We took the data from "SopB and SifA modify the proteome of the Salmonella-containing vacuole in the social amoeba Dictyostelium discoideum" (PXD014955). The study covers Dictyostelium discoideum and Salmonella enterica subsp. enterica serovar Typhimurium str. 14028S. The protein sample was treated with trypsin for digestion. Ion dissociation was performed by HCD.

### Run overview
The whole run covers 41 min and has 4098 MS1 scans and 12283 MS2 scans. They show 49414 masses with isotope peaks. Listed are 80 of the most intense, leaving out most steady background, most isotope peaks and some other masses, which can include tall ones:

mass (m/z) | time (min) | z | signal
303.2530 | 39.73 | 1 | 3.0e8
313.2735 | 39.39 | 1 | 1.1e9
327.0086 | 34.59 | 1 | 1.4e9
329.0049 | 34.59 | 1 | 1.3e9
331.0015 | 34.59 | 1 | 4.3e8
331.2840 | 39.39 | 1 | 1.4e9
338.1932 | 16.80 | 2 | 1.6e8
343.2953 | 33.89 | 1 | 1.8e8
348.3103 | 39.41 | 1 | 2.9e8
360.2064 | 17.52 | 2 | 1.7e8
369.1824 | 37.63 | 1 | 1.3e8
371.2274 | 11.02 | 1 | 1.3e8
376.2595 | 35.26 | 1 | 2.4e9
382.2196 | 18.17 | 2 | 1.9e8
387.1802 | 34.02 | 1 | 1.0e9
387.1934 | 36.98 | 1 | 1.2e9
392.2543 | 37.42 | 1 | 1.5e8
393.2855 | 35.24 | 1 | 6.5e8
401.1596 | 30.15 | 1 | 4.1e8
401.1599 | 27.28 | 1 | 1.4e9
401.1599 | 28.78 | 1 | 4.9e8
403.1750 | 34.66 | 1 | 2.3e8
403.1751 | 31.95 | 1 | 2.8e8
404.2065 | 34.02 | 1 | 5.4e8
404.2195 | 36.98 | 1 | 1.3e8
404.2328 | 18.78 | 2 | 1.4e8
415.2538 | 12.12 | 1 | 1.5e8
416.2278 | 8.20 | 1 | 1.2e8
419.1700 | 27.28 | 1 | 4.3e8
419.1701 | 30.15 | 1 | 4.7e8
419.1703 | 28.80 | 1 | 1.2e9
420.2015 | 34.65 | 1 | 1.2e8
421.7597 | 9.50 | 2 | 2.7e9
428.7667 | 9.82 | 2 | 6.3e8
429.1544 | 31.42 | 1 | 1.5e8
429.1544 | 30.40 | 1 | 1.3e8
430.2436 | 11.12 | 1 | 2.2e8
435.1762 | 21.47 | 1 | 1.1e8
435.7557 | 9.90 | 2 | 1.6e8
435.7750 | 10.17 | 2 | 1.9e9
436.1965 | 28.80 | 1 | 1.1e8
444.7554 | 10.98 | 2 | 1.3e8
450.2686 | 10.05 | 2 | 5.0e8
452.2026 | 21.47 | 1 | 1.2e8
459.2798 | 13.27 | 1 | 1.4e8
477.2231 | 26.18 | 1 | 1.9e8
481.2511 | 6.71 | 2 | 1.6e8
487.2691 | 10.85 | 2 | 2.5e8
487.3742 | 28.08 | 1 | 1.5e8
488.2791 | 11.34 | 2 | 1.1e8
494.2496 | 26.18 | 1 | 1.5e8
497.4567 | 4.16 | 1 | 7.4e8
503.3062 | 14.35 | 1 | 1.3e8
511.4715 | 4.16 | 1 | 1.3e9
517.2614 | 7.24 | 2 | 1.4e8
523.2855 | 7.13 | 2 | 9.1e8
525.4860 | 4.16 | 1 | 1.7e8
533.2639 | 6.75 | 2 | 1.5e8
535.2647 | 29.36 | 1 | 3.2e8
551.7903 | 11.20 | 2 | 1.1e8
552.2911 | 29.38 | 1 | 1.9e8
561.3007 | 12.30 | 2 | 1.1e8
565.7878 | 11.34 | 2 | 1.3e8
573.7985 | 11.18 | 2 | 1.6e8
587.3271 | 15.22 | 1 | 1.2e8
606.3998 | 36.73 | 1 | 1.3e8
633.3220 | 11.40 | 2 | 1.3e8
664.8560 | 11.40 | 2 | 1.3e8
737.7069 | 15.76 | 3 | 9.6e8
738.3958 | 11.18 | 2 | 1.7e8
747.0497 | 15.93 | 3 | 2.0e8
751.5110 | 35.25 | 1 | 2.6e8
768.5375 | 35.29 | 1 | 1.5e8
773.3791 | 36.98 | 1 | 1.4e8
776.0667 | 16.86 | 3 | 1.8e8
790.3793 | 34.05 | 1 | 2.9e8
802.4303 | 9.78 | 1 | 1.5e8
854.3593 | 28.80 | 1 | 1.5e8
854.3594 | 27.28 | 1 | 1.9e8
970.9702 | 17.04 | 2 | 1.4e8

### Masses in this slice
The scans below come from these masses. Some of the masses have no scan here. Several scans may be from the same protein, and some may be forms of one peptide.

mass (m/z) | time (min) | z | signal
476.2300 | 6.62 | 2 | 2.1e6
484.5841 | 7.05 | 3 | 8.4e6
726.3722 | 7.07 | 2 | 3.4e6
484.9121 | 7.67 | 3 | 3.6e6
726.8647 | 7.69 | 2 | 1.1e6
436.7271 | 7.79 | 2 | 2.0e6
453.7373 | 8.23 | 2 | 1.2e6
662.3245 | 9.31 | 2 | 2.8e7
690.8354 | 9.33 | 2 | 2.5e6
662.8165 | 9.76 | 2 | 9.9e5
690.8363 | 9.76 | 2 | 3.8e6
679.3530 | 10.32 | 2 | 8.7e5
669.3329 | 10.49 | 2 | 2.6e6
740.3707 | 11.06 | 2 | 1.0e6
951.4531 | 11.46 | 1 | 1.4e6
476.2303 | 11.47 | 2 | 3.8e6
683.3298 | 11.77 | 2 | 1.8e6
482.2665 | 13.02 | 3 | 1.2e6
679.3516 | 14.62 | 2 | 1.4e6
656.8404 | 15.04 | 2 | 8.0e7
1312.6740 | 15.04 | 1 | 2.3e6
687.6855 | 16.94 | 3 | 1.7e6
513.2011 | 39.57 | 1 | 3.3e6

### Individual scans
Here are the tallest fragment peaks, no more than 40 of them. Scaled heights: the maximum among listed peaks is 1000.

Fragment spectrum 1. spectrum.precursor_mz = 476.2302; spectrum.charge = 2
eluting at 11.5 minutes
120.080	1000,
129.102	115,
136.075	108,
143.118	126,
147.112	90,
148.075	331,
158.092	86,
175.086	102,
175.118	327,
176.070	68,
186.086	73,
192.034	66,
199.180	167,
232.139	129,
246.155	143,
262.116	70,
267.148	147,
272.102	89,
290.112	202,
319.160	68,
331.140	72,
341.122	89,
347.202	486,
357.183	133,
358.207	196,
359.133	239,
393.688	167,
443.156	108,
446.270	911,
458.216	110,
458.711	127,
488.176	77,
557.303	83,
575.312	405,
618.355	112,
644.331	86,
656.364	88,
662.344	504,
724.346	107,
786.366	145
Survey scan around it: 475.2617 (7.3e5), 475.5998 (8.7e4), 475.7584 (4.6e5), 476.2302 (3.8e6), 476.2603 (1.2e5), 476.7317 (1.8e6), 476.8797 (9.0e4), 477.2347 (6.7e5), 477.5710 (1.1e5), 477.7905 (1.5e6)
Best hit: [+27.9949]-FNSEVTAR (90%)
From: Myosin-2 heavy chain (mhcA, P08799)
Peak annotations: 120.08 -> imm F, 446.27 -> y4, 662.34 -> y6, 347.20 -> y3, 575.31 -> y5, 148.08 -> a1, 175.12 -> y1, 359.13 -> b3-H2O, 290.11 -> b2, 246.16 -> y2, 272.10 -> b2-H2O, 158.09 -> y1-NH3, 644.33 -> y6-H2O, 557.30 -> y5-H2O, 488.18 -> b4-H2O, 262.12 -> a2, 176.07 -> b1

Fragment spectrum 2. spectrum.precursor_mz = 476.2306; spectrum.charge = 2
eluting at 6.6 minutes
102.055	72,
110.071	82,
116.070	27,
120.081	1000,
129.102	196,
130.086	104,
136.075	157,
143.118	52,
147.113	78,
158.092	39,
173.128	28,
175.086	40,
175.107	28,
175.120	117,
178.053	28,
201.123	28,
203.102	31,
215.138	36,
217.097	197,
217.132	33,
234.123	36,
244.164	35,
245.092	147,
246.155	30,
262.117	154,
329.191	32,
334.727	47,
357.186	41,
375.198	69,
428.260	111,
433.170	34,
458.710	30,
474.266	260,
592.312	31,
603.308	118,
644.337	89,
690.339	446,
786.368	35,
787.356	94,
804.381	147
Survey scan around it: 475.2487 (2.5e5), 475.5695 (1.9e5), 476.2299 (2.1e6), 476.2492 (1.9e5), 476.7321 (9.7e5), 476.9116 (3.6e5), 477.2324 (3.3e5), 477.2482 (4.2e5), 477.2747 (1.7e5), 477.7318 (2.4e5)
Best hit: FNSEVT[+27.9949]AR (90%)
From: Myosin-2 heavy chain (mhcA, P08799)
Peak annotations: 120.08 -> imm F, 690.34 -> y6, 474.27 -> y4, 262.12 -> b2, 245.09 -> b2-NH3, 804.38 -> y7, 603.31 -> y5, 175.12 -> y1, 787.36 -> y7-NH3, 102.06 -> imm E, 375.20 -> y3, 357.19 -> y3-H2O, 158.09 -> y1-NH3, 234.12 -> a2, 786.37 -> y7-H2O, 246.16 -> y2

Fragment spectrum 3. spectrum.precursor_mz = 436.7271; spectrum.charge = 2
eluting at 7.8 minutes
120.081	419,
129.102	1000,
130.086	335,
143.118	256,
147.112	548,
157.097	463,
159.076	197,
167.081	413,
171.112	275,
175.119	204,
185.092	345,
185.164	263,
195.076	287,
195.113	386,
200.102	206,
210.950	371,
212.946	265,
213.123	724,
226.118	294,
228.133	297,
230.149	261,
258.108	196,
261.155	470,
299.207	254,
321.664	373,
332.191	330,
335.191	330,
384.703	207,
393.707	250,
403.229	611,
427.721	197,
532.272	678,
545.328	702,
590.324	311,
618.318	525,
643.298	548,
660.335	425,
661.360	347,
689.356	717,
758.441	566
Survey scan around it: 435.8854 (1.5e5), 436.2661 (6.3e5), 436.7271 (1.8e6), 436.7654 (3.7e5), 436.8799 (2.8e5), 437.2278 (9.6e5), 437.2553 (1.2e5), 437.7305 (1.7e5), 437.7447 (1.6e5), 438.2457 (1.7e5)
Best hit: [+27.9949]-LAQEAANK (85%)
From: Myosin-2 heavy chain (mhcA, P08799)
Peak annotations: 129.10 -> y1-H2O, 213.12 -> b2, 532.27 -> y5, 403.23 -> y4, 147.11 -> y1, 643.30 -> y6-NH3, 261.16 -> y2, 660.34 -> y6, 195.11 -> b2-H2O, 321.66 -> y6-H2O++, 130.09 -> y1-NH3, 332.19 -> y3, 427.72 -> parent-H2O++

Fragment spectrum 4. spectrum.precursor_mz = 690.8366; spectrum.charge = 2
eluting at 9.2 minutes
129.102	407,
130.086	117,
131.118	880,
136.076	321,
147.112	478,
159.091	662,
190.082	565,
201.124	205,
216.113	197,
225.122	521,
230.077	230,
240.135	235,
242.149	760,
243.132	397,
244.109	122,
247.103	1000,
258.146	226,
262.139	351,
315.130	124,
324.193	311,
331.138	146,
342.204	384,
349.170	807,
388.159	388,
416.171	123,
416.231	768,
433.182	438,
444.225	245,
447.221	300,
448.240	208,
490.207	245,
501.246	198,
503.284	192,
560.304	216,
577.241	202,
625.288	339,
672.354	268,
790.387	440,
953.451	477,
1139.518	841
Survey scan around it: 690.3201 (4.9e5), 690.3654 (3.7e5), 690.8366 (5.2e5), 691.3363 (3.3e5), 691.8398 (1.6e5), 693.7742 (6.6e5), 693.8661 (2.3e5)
Best hit: LQGEYTELNE[+57.0215]K (50%) or LQGEYTE[+57.0215]LNEK (15%)
From: Myosin-2 heavy chain (mhcA, P08799), if the peptide is right
Peak annotations for the first candidate: 1139.52 -> y9, 242.15 -> b2, 225.12 -> b2-NH3, 147.11 -> y1, 953.45 -> y7, 790.39 -> y6, 129.10 -> y1-H2O, 625.29 -> y10-H2O++, 136.08 -> imm Y, 447.22 -> y3, 560.30 -> y4, 315.13 -> QGE internal, 130.09 -> y1-NH3

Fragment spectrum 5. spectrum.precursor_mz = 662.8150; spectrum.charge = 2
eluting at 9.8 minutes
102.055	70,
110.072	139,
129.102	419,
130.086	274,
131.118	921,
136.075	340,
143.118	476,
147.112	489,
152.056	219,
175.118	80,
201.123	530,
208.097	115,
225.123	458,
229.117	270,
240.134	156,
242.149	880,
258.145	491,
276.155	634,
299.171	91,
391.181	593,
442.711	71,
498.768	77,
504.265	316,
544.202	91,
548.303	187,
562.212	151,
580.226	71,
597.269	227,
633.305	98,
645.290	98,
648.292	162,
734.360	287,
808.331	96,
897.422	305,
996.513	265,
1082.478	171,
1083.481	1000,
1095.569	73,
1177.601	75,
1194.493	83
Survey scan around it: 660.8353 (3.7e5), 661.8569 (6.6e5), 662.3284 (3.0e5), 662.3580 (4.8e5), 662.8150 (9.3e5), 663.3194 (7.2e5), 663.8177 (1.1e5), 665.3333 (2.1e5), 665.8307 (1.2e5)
Best hit: LQGEYTELN[+0.9840]EK (99%)
From: Myosin-2 heavy chain (mhcA, P08799)
Peak annotations: 1083.48 -> y9, 242.15 -> b2, 276.16 -> y2, 391.18 -> y3, 201.12 -> LN[+0.9840]-CO internal, 258.15 -> y2-H2O, 147.11 -> y1, 225.12 -> b2-NH3, 129.10 -> y1-H2O, 136.08 -> imm Y, 504.27 -> y4, 897.42 -> y7, 734.36 -> y6, 130.09 -> y1-NH3, 229.12 -> LN[+0.9840] internal, 597.27 -> y10-H2O++, 633.31 -> y5, 299.17 -> b3, 102.06 -> imm E

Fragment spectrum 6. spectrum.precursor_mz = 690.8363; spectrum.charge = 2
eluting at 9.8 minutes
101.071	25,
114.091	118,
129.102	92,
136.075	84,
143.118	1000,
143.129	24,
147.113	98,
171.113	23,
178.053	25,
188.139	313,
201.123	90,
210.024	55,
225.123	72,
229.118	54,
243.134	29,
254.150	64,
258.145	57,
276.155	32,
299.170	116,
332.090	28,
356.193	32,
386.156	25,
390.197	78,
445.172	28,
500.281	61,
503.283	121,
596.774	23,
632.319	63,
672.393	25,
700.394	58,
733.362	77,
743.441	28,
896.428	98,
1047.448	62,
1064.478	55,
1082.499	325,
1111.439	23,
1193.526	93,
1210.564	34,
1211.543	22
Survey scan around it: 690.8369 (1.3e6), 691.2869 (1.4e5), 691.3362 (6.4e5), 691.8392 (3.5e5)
Best hit: [+57.0215]-LQGEYTELNEK (85%)
From: Myosin-2 heavy chain (mhcA, P08799)
Peak annotations: 143.12 -> a1, 1082.50 -> y9, 503.28 -> y4, 299.17 -> b2, 147.11 -> y1, 896.43 -> y7, 1193.53 -> y10-NH3, 129.10 -> y1-H2O, 136.08 -> imm Y, 390.20 -> y3, 733.36 -> y6, 225.12 -> EL-H2O internal, 632.32 -> y5, 258.15 -> y2-H2O, 1064.48 -> y9-H2O, 1210.56 -> y10, 356.19 -> b3, 276.16 -> y2, 243.13 -> EL internal, 101.07 -> imm Q, 596.77 -> y10-H2O++, 171.11 -> b1

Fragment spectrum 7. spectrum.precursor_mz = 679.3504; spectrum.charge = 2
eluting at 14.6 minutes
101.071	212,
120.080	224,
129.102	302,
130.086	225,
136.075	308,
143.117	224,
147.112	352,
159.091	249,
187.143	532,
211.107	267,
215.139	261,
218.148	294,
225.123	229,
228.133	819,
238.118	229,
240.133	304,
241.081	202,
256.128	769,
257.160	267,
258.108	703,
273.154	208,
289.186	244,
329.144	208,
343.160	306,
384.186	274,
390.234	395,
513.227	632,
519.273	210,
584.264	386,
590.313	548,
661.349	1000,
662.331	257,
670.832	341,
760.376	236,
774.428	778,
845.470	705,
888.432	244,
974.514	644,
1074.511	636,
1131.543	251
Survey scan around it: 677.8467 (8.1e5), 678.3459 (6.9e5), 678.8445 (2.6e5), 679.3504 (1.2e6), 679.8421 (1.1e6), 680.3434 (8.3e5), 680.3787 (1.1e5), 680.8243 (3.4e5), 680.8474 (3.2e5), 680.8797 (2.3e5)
Best hit: [+27.9949]-QVQEALAAETAAK (90%)
From: Myosin-2 heavy chain (mhcA, P08799)
Peak annotations: 661.35 -> y7, 228.13 -> a2, 774.43 -> y8, 256.13 -> b2, 845.47 -> y9, 258.11 -> QE internal, 974.51 -> y10, 513.23 -> b4, 590.31 -> y6, 390.23 -> y4, 584.26 -> b5, 147.11 -> y1, 670.83 -> parent-NH3++, 129.10 -> y1-H2O, 218.15 -> y2, 384.19 -> b3, 289.19 -> y3, 238.12 -> b2-H2O, 130.09 -> y1-NH3, 101.07 -> imm Q, 519.27 -> y5, 329.14 -> QEA internal

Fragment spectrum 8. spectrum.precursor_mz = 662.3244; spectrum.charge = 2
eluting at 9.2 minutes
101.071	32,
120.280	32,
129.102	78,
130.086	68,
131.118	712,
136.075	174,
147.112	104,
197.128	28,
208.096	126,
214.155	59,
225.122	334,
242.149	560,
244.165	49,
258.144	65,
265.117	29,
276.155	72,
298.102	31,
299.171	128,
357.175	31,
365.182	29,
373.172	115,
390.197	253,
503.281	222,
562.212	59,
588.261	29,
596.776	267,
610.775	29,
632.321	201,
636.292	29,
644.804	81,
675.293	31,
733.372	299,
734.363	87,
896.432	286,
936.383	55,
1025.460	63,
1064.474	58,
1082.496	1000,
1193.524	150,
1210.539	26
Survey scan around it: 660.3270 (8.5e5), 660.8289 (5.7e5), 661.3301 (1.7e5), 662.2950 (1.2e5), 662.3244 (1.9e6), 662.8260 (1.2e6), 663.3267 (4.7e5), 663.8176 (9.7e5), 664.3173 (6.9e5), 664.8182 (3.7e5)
Relative to scan 6, this peptide measures about 57.02 Da lighter. Recurring here: scan 6's y1, y2, y3, y4, y5, y6, y7 and y9. Shifted by that mass: that scan's b2 to 242.15, b3 to 299.17.
Best hit: LQGEYTELNEK (99%)
From: Myosin-2 heavy chain (mhcA, P08799)
Peak annotations: 1082.50 -> y9, 242.15 -> b2, 225.12 -> b2-NH3, 733.37 -> y6, 896.43 -> y7, 596.78 -> y10-H2O++, 390.20 -> y3, 503.28 -> y4, 632.32 -> y5, 136.08 -> imm Y, 1193.52 -> y10-NH3, 299.17 -> b3, 373.17 -> y3-NH3, 147.11 -> y1, 129.10 -> y1-H2O, 276.16 -> y2, 130.09 -> y1-NH3, 258.14 -> y2-H2O, 214.16 -> a2, 101.07 -> imm Q, 675.29 -> b6-NH3, 357.18 -> ELN internal, 265.12 -> YT internal

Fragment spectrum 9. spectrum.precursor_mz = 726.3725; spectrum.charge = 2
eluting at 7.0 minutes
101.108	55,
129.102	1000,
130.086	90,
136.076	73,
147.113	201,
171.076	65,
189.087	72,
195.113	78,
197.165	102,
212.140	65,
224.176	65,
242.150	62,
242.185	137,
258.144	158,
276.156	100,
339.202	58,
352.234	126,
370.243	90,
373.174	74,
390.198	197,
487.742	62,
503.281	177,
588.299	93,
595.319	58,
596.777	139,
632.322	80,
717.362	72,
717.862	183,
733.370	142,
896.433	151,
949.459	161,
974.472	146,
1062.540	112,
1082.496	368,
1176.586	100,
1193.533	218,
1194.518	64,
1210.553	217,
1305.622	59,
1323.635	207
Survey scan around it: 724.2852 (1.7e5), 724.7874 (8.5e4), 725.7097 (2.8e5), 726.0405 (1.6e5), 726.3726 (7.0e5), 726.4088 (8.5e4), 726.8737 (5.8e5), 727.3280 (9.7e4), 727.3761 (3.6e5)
Against scan 6, the neutral mass is about 71.07 Da heavier. Shared peaks include scan 6's y2, y3, y4, y5, y6, y7, y9 and y10. Moved by the same mass: scan 6's b1 to 242.19 (b2 here), b2 to 370.24 (b3 here).
Best hit: KLQGEYTELNEK (99%)
From: Myosin-2 heavy chain (mhcA, P08799)
Peak annotations: 129.10 -> y1-H2O, 1082.50 -> y9, 1193.53 -> y10-NH3, 1210.55 -> y10, 1323.64 -> y11, 147.11 -> y1, 390.20 -> y3, 717.86 -> parent-NH3++, 503.28 -> y4, 949.46 -> b8, 258.14 -> y2-H2O, 896.43 -> y7, 733.37 -> y6, 596.78 -> y10-H2O++, 242.19 -> b2, 352.23 -> b3-H2O, 1062.54 -> b9, 1176.59 -> b10, 276.16 -> y2, 130.09 -> y1-NH3, 370.24 -> b3, 632.32 -> y5, 373.17 -> y3-NH3, 136.08 -> imm Y, 717.36 -> parent-H2O++, 224.18 -> b2-H2O, 242.15 -> LQ internal, 1305.62 -> b11, 101.11 -> a1

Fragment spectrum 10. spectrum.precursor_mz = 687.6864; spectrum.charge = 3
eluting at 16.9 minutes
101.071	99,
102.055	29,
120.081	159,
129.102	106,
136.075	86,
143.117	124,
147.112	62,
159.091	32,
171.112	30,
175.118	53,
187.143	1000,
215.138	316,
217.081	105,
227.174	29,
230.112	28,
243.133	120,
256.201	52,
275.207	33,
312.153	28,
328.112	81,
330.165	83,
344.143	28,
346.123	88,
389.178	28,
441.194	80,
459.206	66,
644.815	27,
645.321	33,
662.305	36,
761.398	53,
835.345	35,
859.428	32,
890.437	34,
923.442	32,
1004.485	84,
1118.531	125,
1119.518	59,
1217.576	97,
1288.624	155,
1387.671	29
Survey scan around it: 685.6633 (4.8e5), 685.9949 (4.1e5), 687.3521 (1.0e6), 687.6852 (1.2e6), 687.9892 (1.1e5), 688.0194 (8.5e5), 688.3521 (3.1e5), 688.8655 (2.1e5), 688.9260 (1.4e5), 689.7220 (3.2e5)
Best hit: TLESQ[+0.9840]LVAVNNELDEEKK at M+1 (85%)
From: Myosin-2 heavy chain (mhcA, P08799)
Peak annotations: 187.14 -> a2, 215.14 -> b2, 1288.62 -> y11, 1118.53 -> y9, 143.12 -> VA-CO internal, 243.13 -> LE internal, 129.10 -> y1-H2O, 217.08 -> ES internal, 1217.58 -> y10, 346.12 -> ESQ[+0.9840] internal, 1004.49 -> y8, 330.17 -> LES internal, 328.11 -> ESQ[+0.9840]-H2O internal, 459.21 -> LESQ[+0.9840] internal, 147.11 -> y1, 761.40 -> y6, 890.44 -> y7, 645.32 -> y11++ 13C, 275.21 -> y2, 923.44 -> y16++, 171.11 -> VA internal, 1387.67 -> y12, 102.06 -> imm E, 312.15 -> LES-H2O internal, 644.82 -> y11++

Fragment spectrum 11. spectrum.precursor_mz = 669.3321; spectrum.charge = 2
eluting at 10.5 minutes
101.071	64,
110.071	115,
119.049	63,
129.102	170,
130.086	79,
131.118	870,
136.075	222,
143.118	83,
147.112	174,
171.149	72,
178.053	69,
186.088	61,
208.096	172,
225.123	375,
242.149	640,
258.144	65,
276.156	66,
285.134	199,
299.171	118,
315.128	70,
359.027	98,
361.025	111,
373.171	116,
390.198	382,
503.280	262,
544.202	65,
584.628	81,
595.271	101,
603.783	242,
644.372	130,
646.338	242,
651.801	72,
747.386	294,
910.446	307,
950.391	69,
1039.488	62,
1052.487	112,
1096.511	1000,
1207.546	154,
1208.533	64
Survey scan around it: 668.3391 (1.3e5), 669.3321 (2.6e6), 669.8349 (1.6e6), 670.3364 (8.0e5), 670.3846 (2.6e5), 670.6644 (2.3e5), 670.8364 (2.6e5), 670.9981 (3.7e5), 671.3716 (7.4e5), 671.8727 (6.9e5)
Compared with scan 8, this peptide measures about 14.02 Da heavier. Shared peaks include that scan's b2, b3, y1, y2, y3 and y4. Moved by the same mass: scan 8's y5 to 646.34, y6 to 747.39, y7 to 910.45, y9 to 1096.51.
Best hit: LQGEYTE[+14.0157]LNEK (90%)
From: Myosin-2 heavy chain (mhcA, P08799)
Peak annotations: 1096.51 -> y9, 242.15 -> b2, 390.20 -> y3, 225.12 -> b2-NH3, 910.45 -> y7, 747.39 -> y6, 503.28 -> y4, 603.78 -> y10-H2O++, 646.34 -> y5, 136.08 -> imm Y, 147.11 -> y1, 129.10 -> y1-H2O, 1207.55 -> y10-NH3, 299.17 -> b3, 373.17 -> y3-NH3, 130.09 -> y1-NH3, 315.13 -> QGE internal, 276.16 -> y2, 258.14 -> y2-H2O, 101.07 -> imm Q, 1039.49 -> y8, 186.09 -> QG internal

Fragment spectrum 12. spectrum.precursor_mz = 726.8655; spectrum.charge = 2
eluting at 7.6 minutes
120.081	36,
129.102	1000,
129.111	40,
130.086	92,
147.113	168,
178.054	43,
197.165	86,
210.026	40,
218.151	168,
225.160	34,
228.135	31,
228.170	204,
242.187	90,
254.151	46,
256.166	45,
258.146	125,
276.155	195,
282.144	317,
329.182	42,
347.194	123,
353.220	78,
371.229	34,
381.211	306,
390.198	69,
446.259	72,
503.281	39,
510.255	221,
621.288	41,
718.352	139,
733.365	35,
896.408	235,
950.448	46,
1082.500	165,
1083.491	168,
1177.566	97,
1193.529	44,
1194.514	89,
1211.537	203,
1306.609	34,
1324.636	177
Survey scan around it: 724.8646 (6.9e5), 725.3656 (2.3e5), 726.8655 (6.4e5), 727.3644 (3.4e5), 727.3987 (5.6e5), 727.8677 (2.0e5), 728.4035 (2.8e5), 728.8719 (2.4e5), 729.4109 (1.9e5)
Against scan 9, the neutral mass is about 0.99 Da heavier. Recurring here: that scan's b2, y1, y2, y3, y4, y6 and y9. Moved by the same mass: that scan's b3 to 371.23, b8 to 950.45, b10 to 1177.57, b11 to 1306.61, y10 to 1211.54.
Best hit: KLQ[+0.9840]GEYTELNEK (98%)
From: Myosin-2 heavy chain (mhcA, P08799)
Peak annotations: 129.10 -> y1-H2O, 1211.54 -> y10, 276.16 -> y2, 1324.64 -> y11, 147.11 -> y1, 1082.50 -> y9, 718.35 -> parent-NH3++, 258.15 -> y2-H2O, 1177.57 -> b10, 130.09 -> y1-NH3, 242.19 -> b2, 1194.51 -> y10-NH3, 353.22 -> b3-H2O, 390.20 -> y3, 950.45 -> b8, 1193.53 -> y10-H2O, 503.28 -> y4, 733.37 -> y6, 371.23 -> b3, 1306.61 -> b11, 225.16 -> b2-NH3

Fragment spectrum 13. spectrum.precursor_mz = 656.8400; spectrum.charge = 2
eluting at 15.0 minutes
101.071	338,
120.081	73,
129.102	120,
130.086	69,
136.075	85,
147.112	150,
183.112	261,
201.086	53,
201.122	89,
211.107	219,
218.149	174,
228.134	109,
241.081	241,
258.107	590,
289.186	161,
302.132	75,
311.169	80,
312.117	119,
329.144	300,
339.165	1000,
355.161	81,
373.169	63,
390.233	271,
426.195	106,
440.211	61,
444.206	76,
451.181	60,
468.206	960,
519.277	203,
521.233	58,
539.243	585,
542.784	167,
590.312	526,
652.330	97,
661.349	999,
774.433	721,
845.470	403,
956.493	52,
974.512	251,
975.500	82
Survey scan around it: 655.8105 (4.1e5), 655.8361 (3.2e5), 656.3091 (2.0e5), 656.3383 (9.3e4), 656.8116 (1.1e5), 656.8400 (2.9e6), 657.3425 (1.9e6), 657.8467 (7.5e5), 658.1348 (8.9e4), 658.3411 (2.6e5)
Compared with scan 7, the neutral mass is about 45.02 Da lighter. Recurring here: scan 7's y3, y4, y5, y6, y7, y8, y9 and y10. Moved by the same mass: scan 7's b2 to 211.11, b3 to 339.17, b4 to 468.21, b5 to 539.24.
Best hit: [-17.0265]-QVQEALAAETAAK (99%)
From: Myosin-2 heavy chain (mhcA, P08799)
Peak annotations: 339.17 -> b3, 661.35 -> y7, 468.21 -> b4, 774.43 -> y8, 258.11 -> QE internal, 539.24 -> b5, 590.31 -> y6, 845.47 -> y9, 101.07 -> imm Q, 329.14 -> QEA internal, 390.23 -> y4, 183.11 -> a2, 974.51 -> y10, 211.11 -> b2, 519.28 -> y5, 218.15 -> y2, 542.78 -> y11-H2O++, 289.19 -> y3, 147.11 -> y1, 129.10 -> y1-H2O, 228.13 -> VQ internal, 652.33 -> b6, 201.12 -> y2-NH3, 311.17 -> a3, 302.13 -> AET internal, 130.09 -> y1-NH3, 373.17 -> AAET internal, 440.21 -> a4, 451.18 -> b4-NH3, 521.23 -> b5-H2O, 201.09 -> EA internal, 956.49 -> y10-H2O

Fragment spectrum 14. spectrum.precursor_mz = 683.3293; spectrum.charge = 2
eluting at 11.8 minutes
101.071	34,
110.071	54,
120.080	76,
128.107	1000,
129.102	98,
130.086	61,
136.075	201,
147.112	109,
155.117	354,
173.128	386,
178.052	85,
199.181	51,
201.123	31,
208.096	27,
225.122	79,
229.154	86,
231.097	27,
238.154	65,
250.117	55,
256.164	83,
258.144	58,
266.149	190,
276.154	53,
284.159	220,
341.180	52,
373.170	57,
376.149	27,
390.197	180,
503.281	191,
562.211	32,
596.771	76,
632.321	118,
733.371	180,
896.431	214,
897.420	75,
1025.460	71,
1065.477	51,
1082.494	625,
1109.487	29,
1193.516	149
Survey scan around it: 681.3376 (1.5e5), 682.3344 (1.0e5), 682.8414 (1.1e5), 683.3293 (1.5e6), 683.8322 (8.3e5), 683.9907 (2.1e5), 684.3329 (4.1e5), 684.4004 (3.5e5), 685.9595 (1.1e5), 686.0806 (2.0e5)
Compared with scan 6, this peptide measures about 15.01 Da lighter. Recurring here: scan 6's y1, y2, y3, y4, y5, y6, y7 and y9. Moved by the same mass: that scan's b2 to 284.16, b3 to 341.18.
Best hit: [+42.0106]-LQGEYTELNEK (85%)
From: Myosin-2 heavy chain (mhcA, P08799)
Peak annotations: 128.11 -> a1, 1082.49 -> y9, 284.16 -> b2, 896.43 -> y7, 136.08 -> imm Y, 503.28 -> y4, 266.15 -> b2-H2O, 733.37 -> y6, 390.20 -> y3, 1193.52 -> y10-NH3, 632.32 -> y5, 147.11 -> y1, 129.10 -> y1-H2O, 256.16 -> a2, 596.77 -> y10-H2O++, 130.09 -> y1-NH3, 258.14 -> y2-H2O, 373.17 -> y3-NH3, 276.15 -> y2, 341.18 -> b3, 1065.48 -> y9-NH3, 101.07 -> imm Q, 231.10 -> TE internal

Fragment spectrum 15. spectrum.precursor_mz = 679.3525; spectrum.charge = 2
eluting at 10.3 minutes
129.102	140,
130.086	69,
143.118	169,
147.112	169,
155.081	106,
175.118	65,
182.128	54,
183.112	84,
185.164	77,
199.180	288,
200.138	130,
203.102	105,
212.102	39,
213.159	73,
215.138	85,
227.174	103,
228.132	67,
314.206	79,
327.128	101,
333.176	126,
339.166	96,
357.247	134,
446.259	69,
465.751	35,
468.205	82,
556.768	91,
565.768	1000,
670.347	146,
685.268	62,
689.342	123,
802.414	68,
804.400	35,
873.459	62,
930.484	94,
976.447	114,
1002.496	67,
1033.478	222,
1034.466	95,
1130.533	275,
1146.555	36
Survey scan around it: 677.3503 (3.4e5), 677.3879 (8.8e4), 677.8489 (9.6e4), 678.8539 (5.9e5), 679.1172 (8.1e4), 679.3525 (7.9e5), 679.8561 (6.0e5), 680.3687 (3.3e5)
Best hit: QVQEALAAET[+27.9949]AAK (80%)
From: Myosin-2 heavy chain (mhcA, P08799), if the peptide is right
Peak annotations: 147.11 -> y1, 670.35 -> parent-H2O++, 129.10 -> y1-H2O, 200.14 -> a2, 689.34 -> y7, 339.17 -> b3-NH3, 556.77 -> y11-H2O++, 468.21 -> b4-NH3, 130.09 -> y1-NH3, 802.41 -> y8, 228.13 -> b2, 1002.50 -> y10, 873.46 -> y9
Likely co-fragmented peptide: ILPGGDQTEIGEK, charge 2, m/z 678.85; its peaks: 227.17 -> b2, 333.18 -> y3, 446.26 -> y4, 804.40 -> y7, 976.45 -> y9

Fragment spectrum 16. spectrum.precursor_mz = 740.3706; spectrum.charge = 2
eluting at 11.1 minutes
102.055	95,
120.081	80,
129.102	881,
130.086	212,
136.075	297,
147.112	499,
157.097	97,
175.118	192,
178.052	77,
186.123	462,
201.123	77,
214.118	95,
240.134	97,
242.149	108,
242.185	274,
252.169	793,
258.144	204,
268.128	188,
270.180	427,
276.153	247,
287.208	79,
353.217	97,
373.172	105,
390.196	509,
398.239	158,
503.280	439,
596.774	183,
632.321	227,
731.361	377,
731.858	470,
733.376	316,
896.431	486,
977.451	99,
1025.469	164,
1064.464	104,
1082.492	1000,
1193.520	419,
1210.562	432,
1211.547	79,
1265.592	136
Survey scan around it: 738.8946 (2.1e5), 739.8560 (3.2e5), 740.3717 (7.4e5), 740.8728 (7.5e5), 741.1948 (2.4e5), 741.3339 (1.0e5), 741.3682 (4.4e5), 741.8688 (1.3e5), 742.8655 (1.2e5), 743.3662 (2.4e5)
Compared with scan 9, the neutral mass is about 28.00 Da heavier. Recurring here: scan 9's y2, y3, y4, y5, y6, y7, y9 and y10. Moved by the same mass: that scan's b2 to 270.18, b3 to 398.24, b8 to 977.45.
Best hit: [+27.9949]-KLQGEYTELNEK (90%)
From: Myosin-2 heavy chain (mhcA, P08799)
Peak annotations: 1082.49 -> y9, 129.10 -> a1, 252.17 -> b2-H2O, 390.20 -> y3, 147.11 -> y1, 896.43 -> y7, 731.86 -> parent-NH3++, 503.28 -> y4, 1210.56 -> y10, 270.18 -> b2, 1193.52 -> y10-NH3, 731.36 -> parent-H2O++, 733.38 -> y6, 136.08 -> imm Y, 242.19 -> a2, 276.15 -> y2, 632.32 -> y5, 130.09 -> y1-NH3, 258.14 -> y2-H2O, 596.77 -> y10-H2O++, 1025.47 -> y8, 398.24 -> b3, 242.15 -> LQ internal, 373.17 -> y3-NH3, 977.45 -> b8, 157.10 -> b1, 102.06 -> imm E

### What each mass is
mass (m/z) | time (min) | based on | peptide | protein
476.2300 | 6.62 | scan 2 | FNSEVT[+27.9949]AR | mhcA
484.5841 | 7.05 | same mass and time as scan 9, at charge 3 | KLQGEYTELNEK | mhcA
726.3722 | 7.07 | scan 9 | KLQGEYTELNEK | mhcA
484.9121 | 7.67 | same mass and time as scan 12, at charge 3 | KLQ[+0.9840]GEYTELNEK | mhcA
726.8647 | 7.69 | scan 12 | KLQ[+0.9840]GEYTELNEK | mhcA
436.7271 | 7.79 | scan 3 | [+27.9949]-LAQEAANK | mhcA
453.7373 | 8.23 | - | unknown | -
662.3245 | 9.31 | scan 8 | LQGEYTELNEK | mhcA
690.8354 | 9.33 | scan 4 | LQGEYTELNE[+57.0215]K (uncertain) | mhcA, if the peptide is right
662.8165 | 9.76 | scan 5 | LQGEYTELN[+0.9840]EK | mhcA
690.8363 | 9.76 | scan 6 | [+57.0215]-LQGEYTELNEK | mhcA
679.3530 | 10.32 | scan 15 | QVQEALAAET[+27.9949]AAK (uncertain) | mhcA, if the peptide is right
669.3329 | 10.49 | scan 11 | LQGEYTE[+14.0157]LNEK | mhcA
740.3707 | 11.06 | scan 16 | [+27.9949]-KLQGEYTELNEK | mhcA
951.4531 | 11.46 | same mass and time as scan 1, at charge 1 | [+27.9949]-FNSEVTAR | mhcA
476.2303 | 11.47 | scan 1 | [+27.9949]-FNSEVTAR | mhcA
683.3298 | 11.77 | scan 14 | [+42.0106]-LQGEYTELNEK | mhcA
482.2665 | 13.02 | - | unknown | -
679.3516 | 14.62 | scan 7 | [+27.9949]-QVQEALAAETAAK | mhcA
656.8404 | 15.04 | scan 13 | [-17.0265]-QVQEALAAETAAK | mhcA
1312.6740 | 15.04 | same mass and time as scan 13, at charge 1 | [-17.0265]-QVQEALAAETAAK | mhcA
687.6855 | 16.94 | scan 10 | TLESQ[+0.9840]LVAVNNELDEEKK at M+1 | mhcA
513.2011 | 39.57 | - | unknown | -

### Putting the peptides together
- Scans 1, 2, 3, 5, 6, 7, 8, 9, 10, 11, 12, 13, 14 and 16: 6 peptides of Myosin-2 heavy chain (mhcA, P08799). These scans cover residues 1042-1082 and 1091-1108 of its 2116 residues. Scans 4 and 15 may belong here too.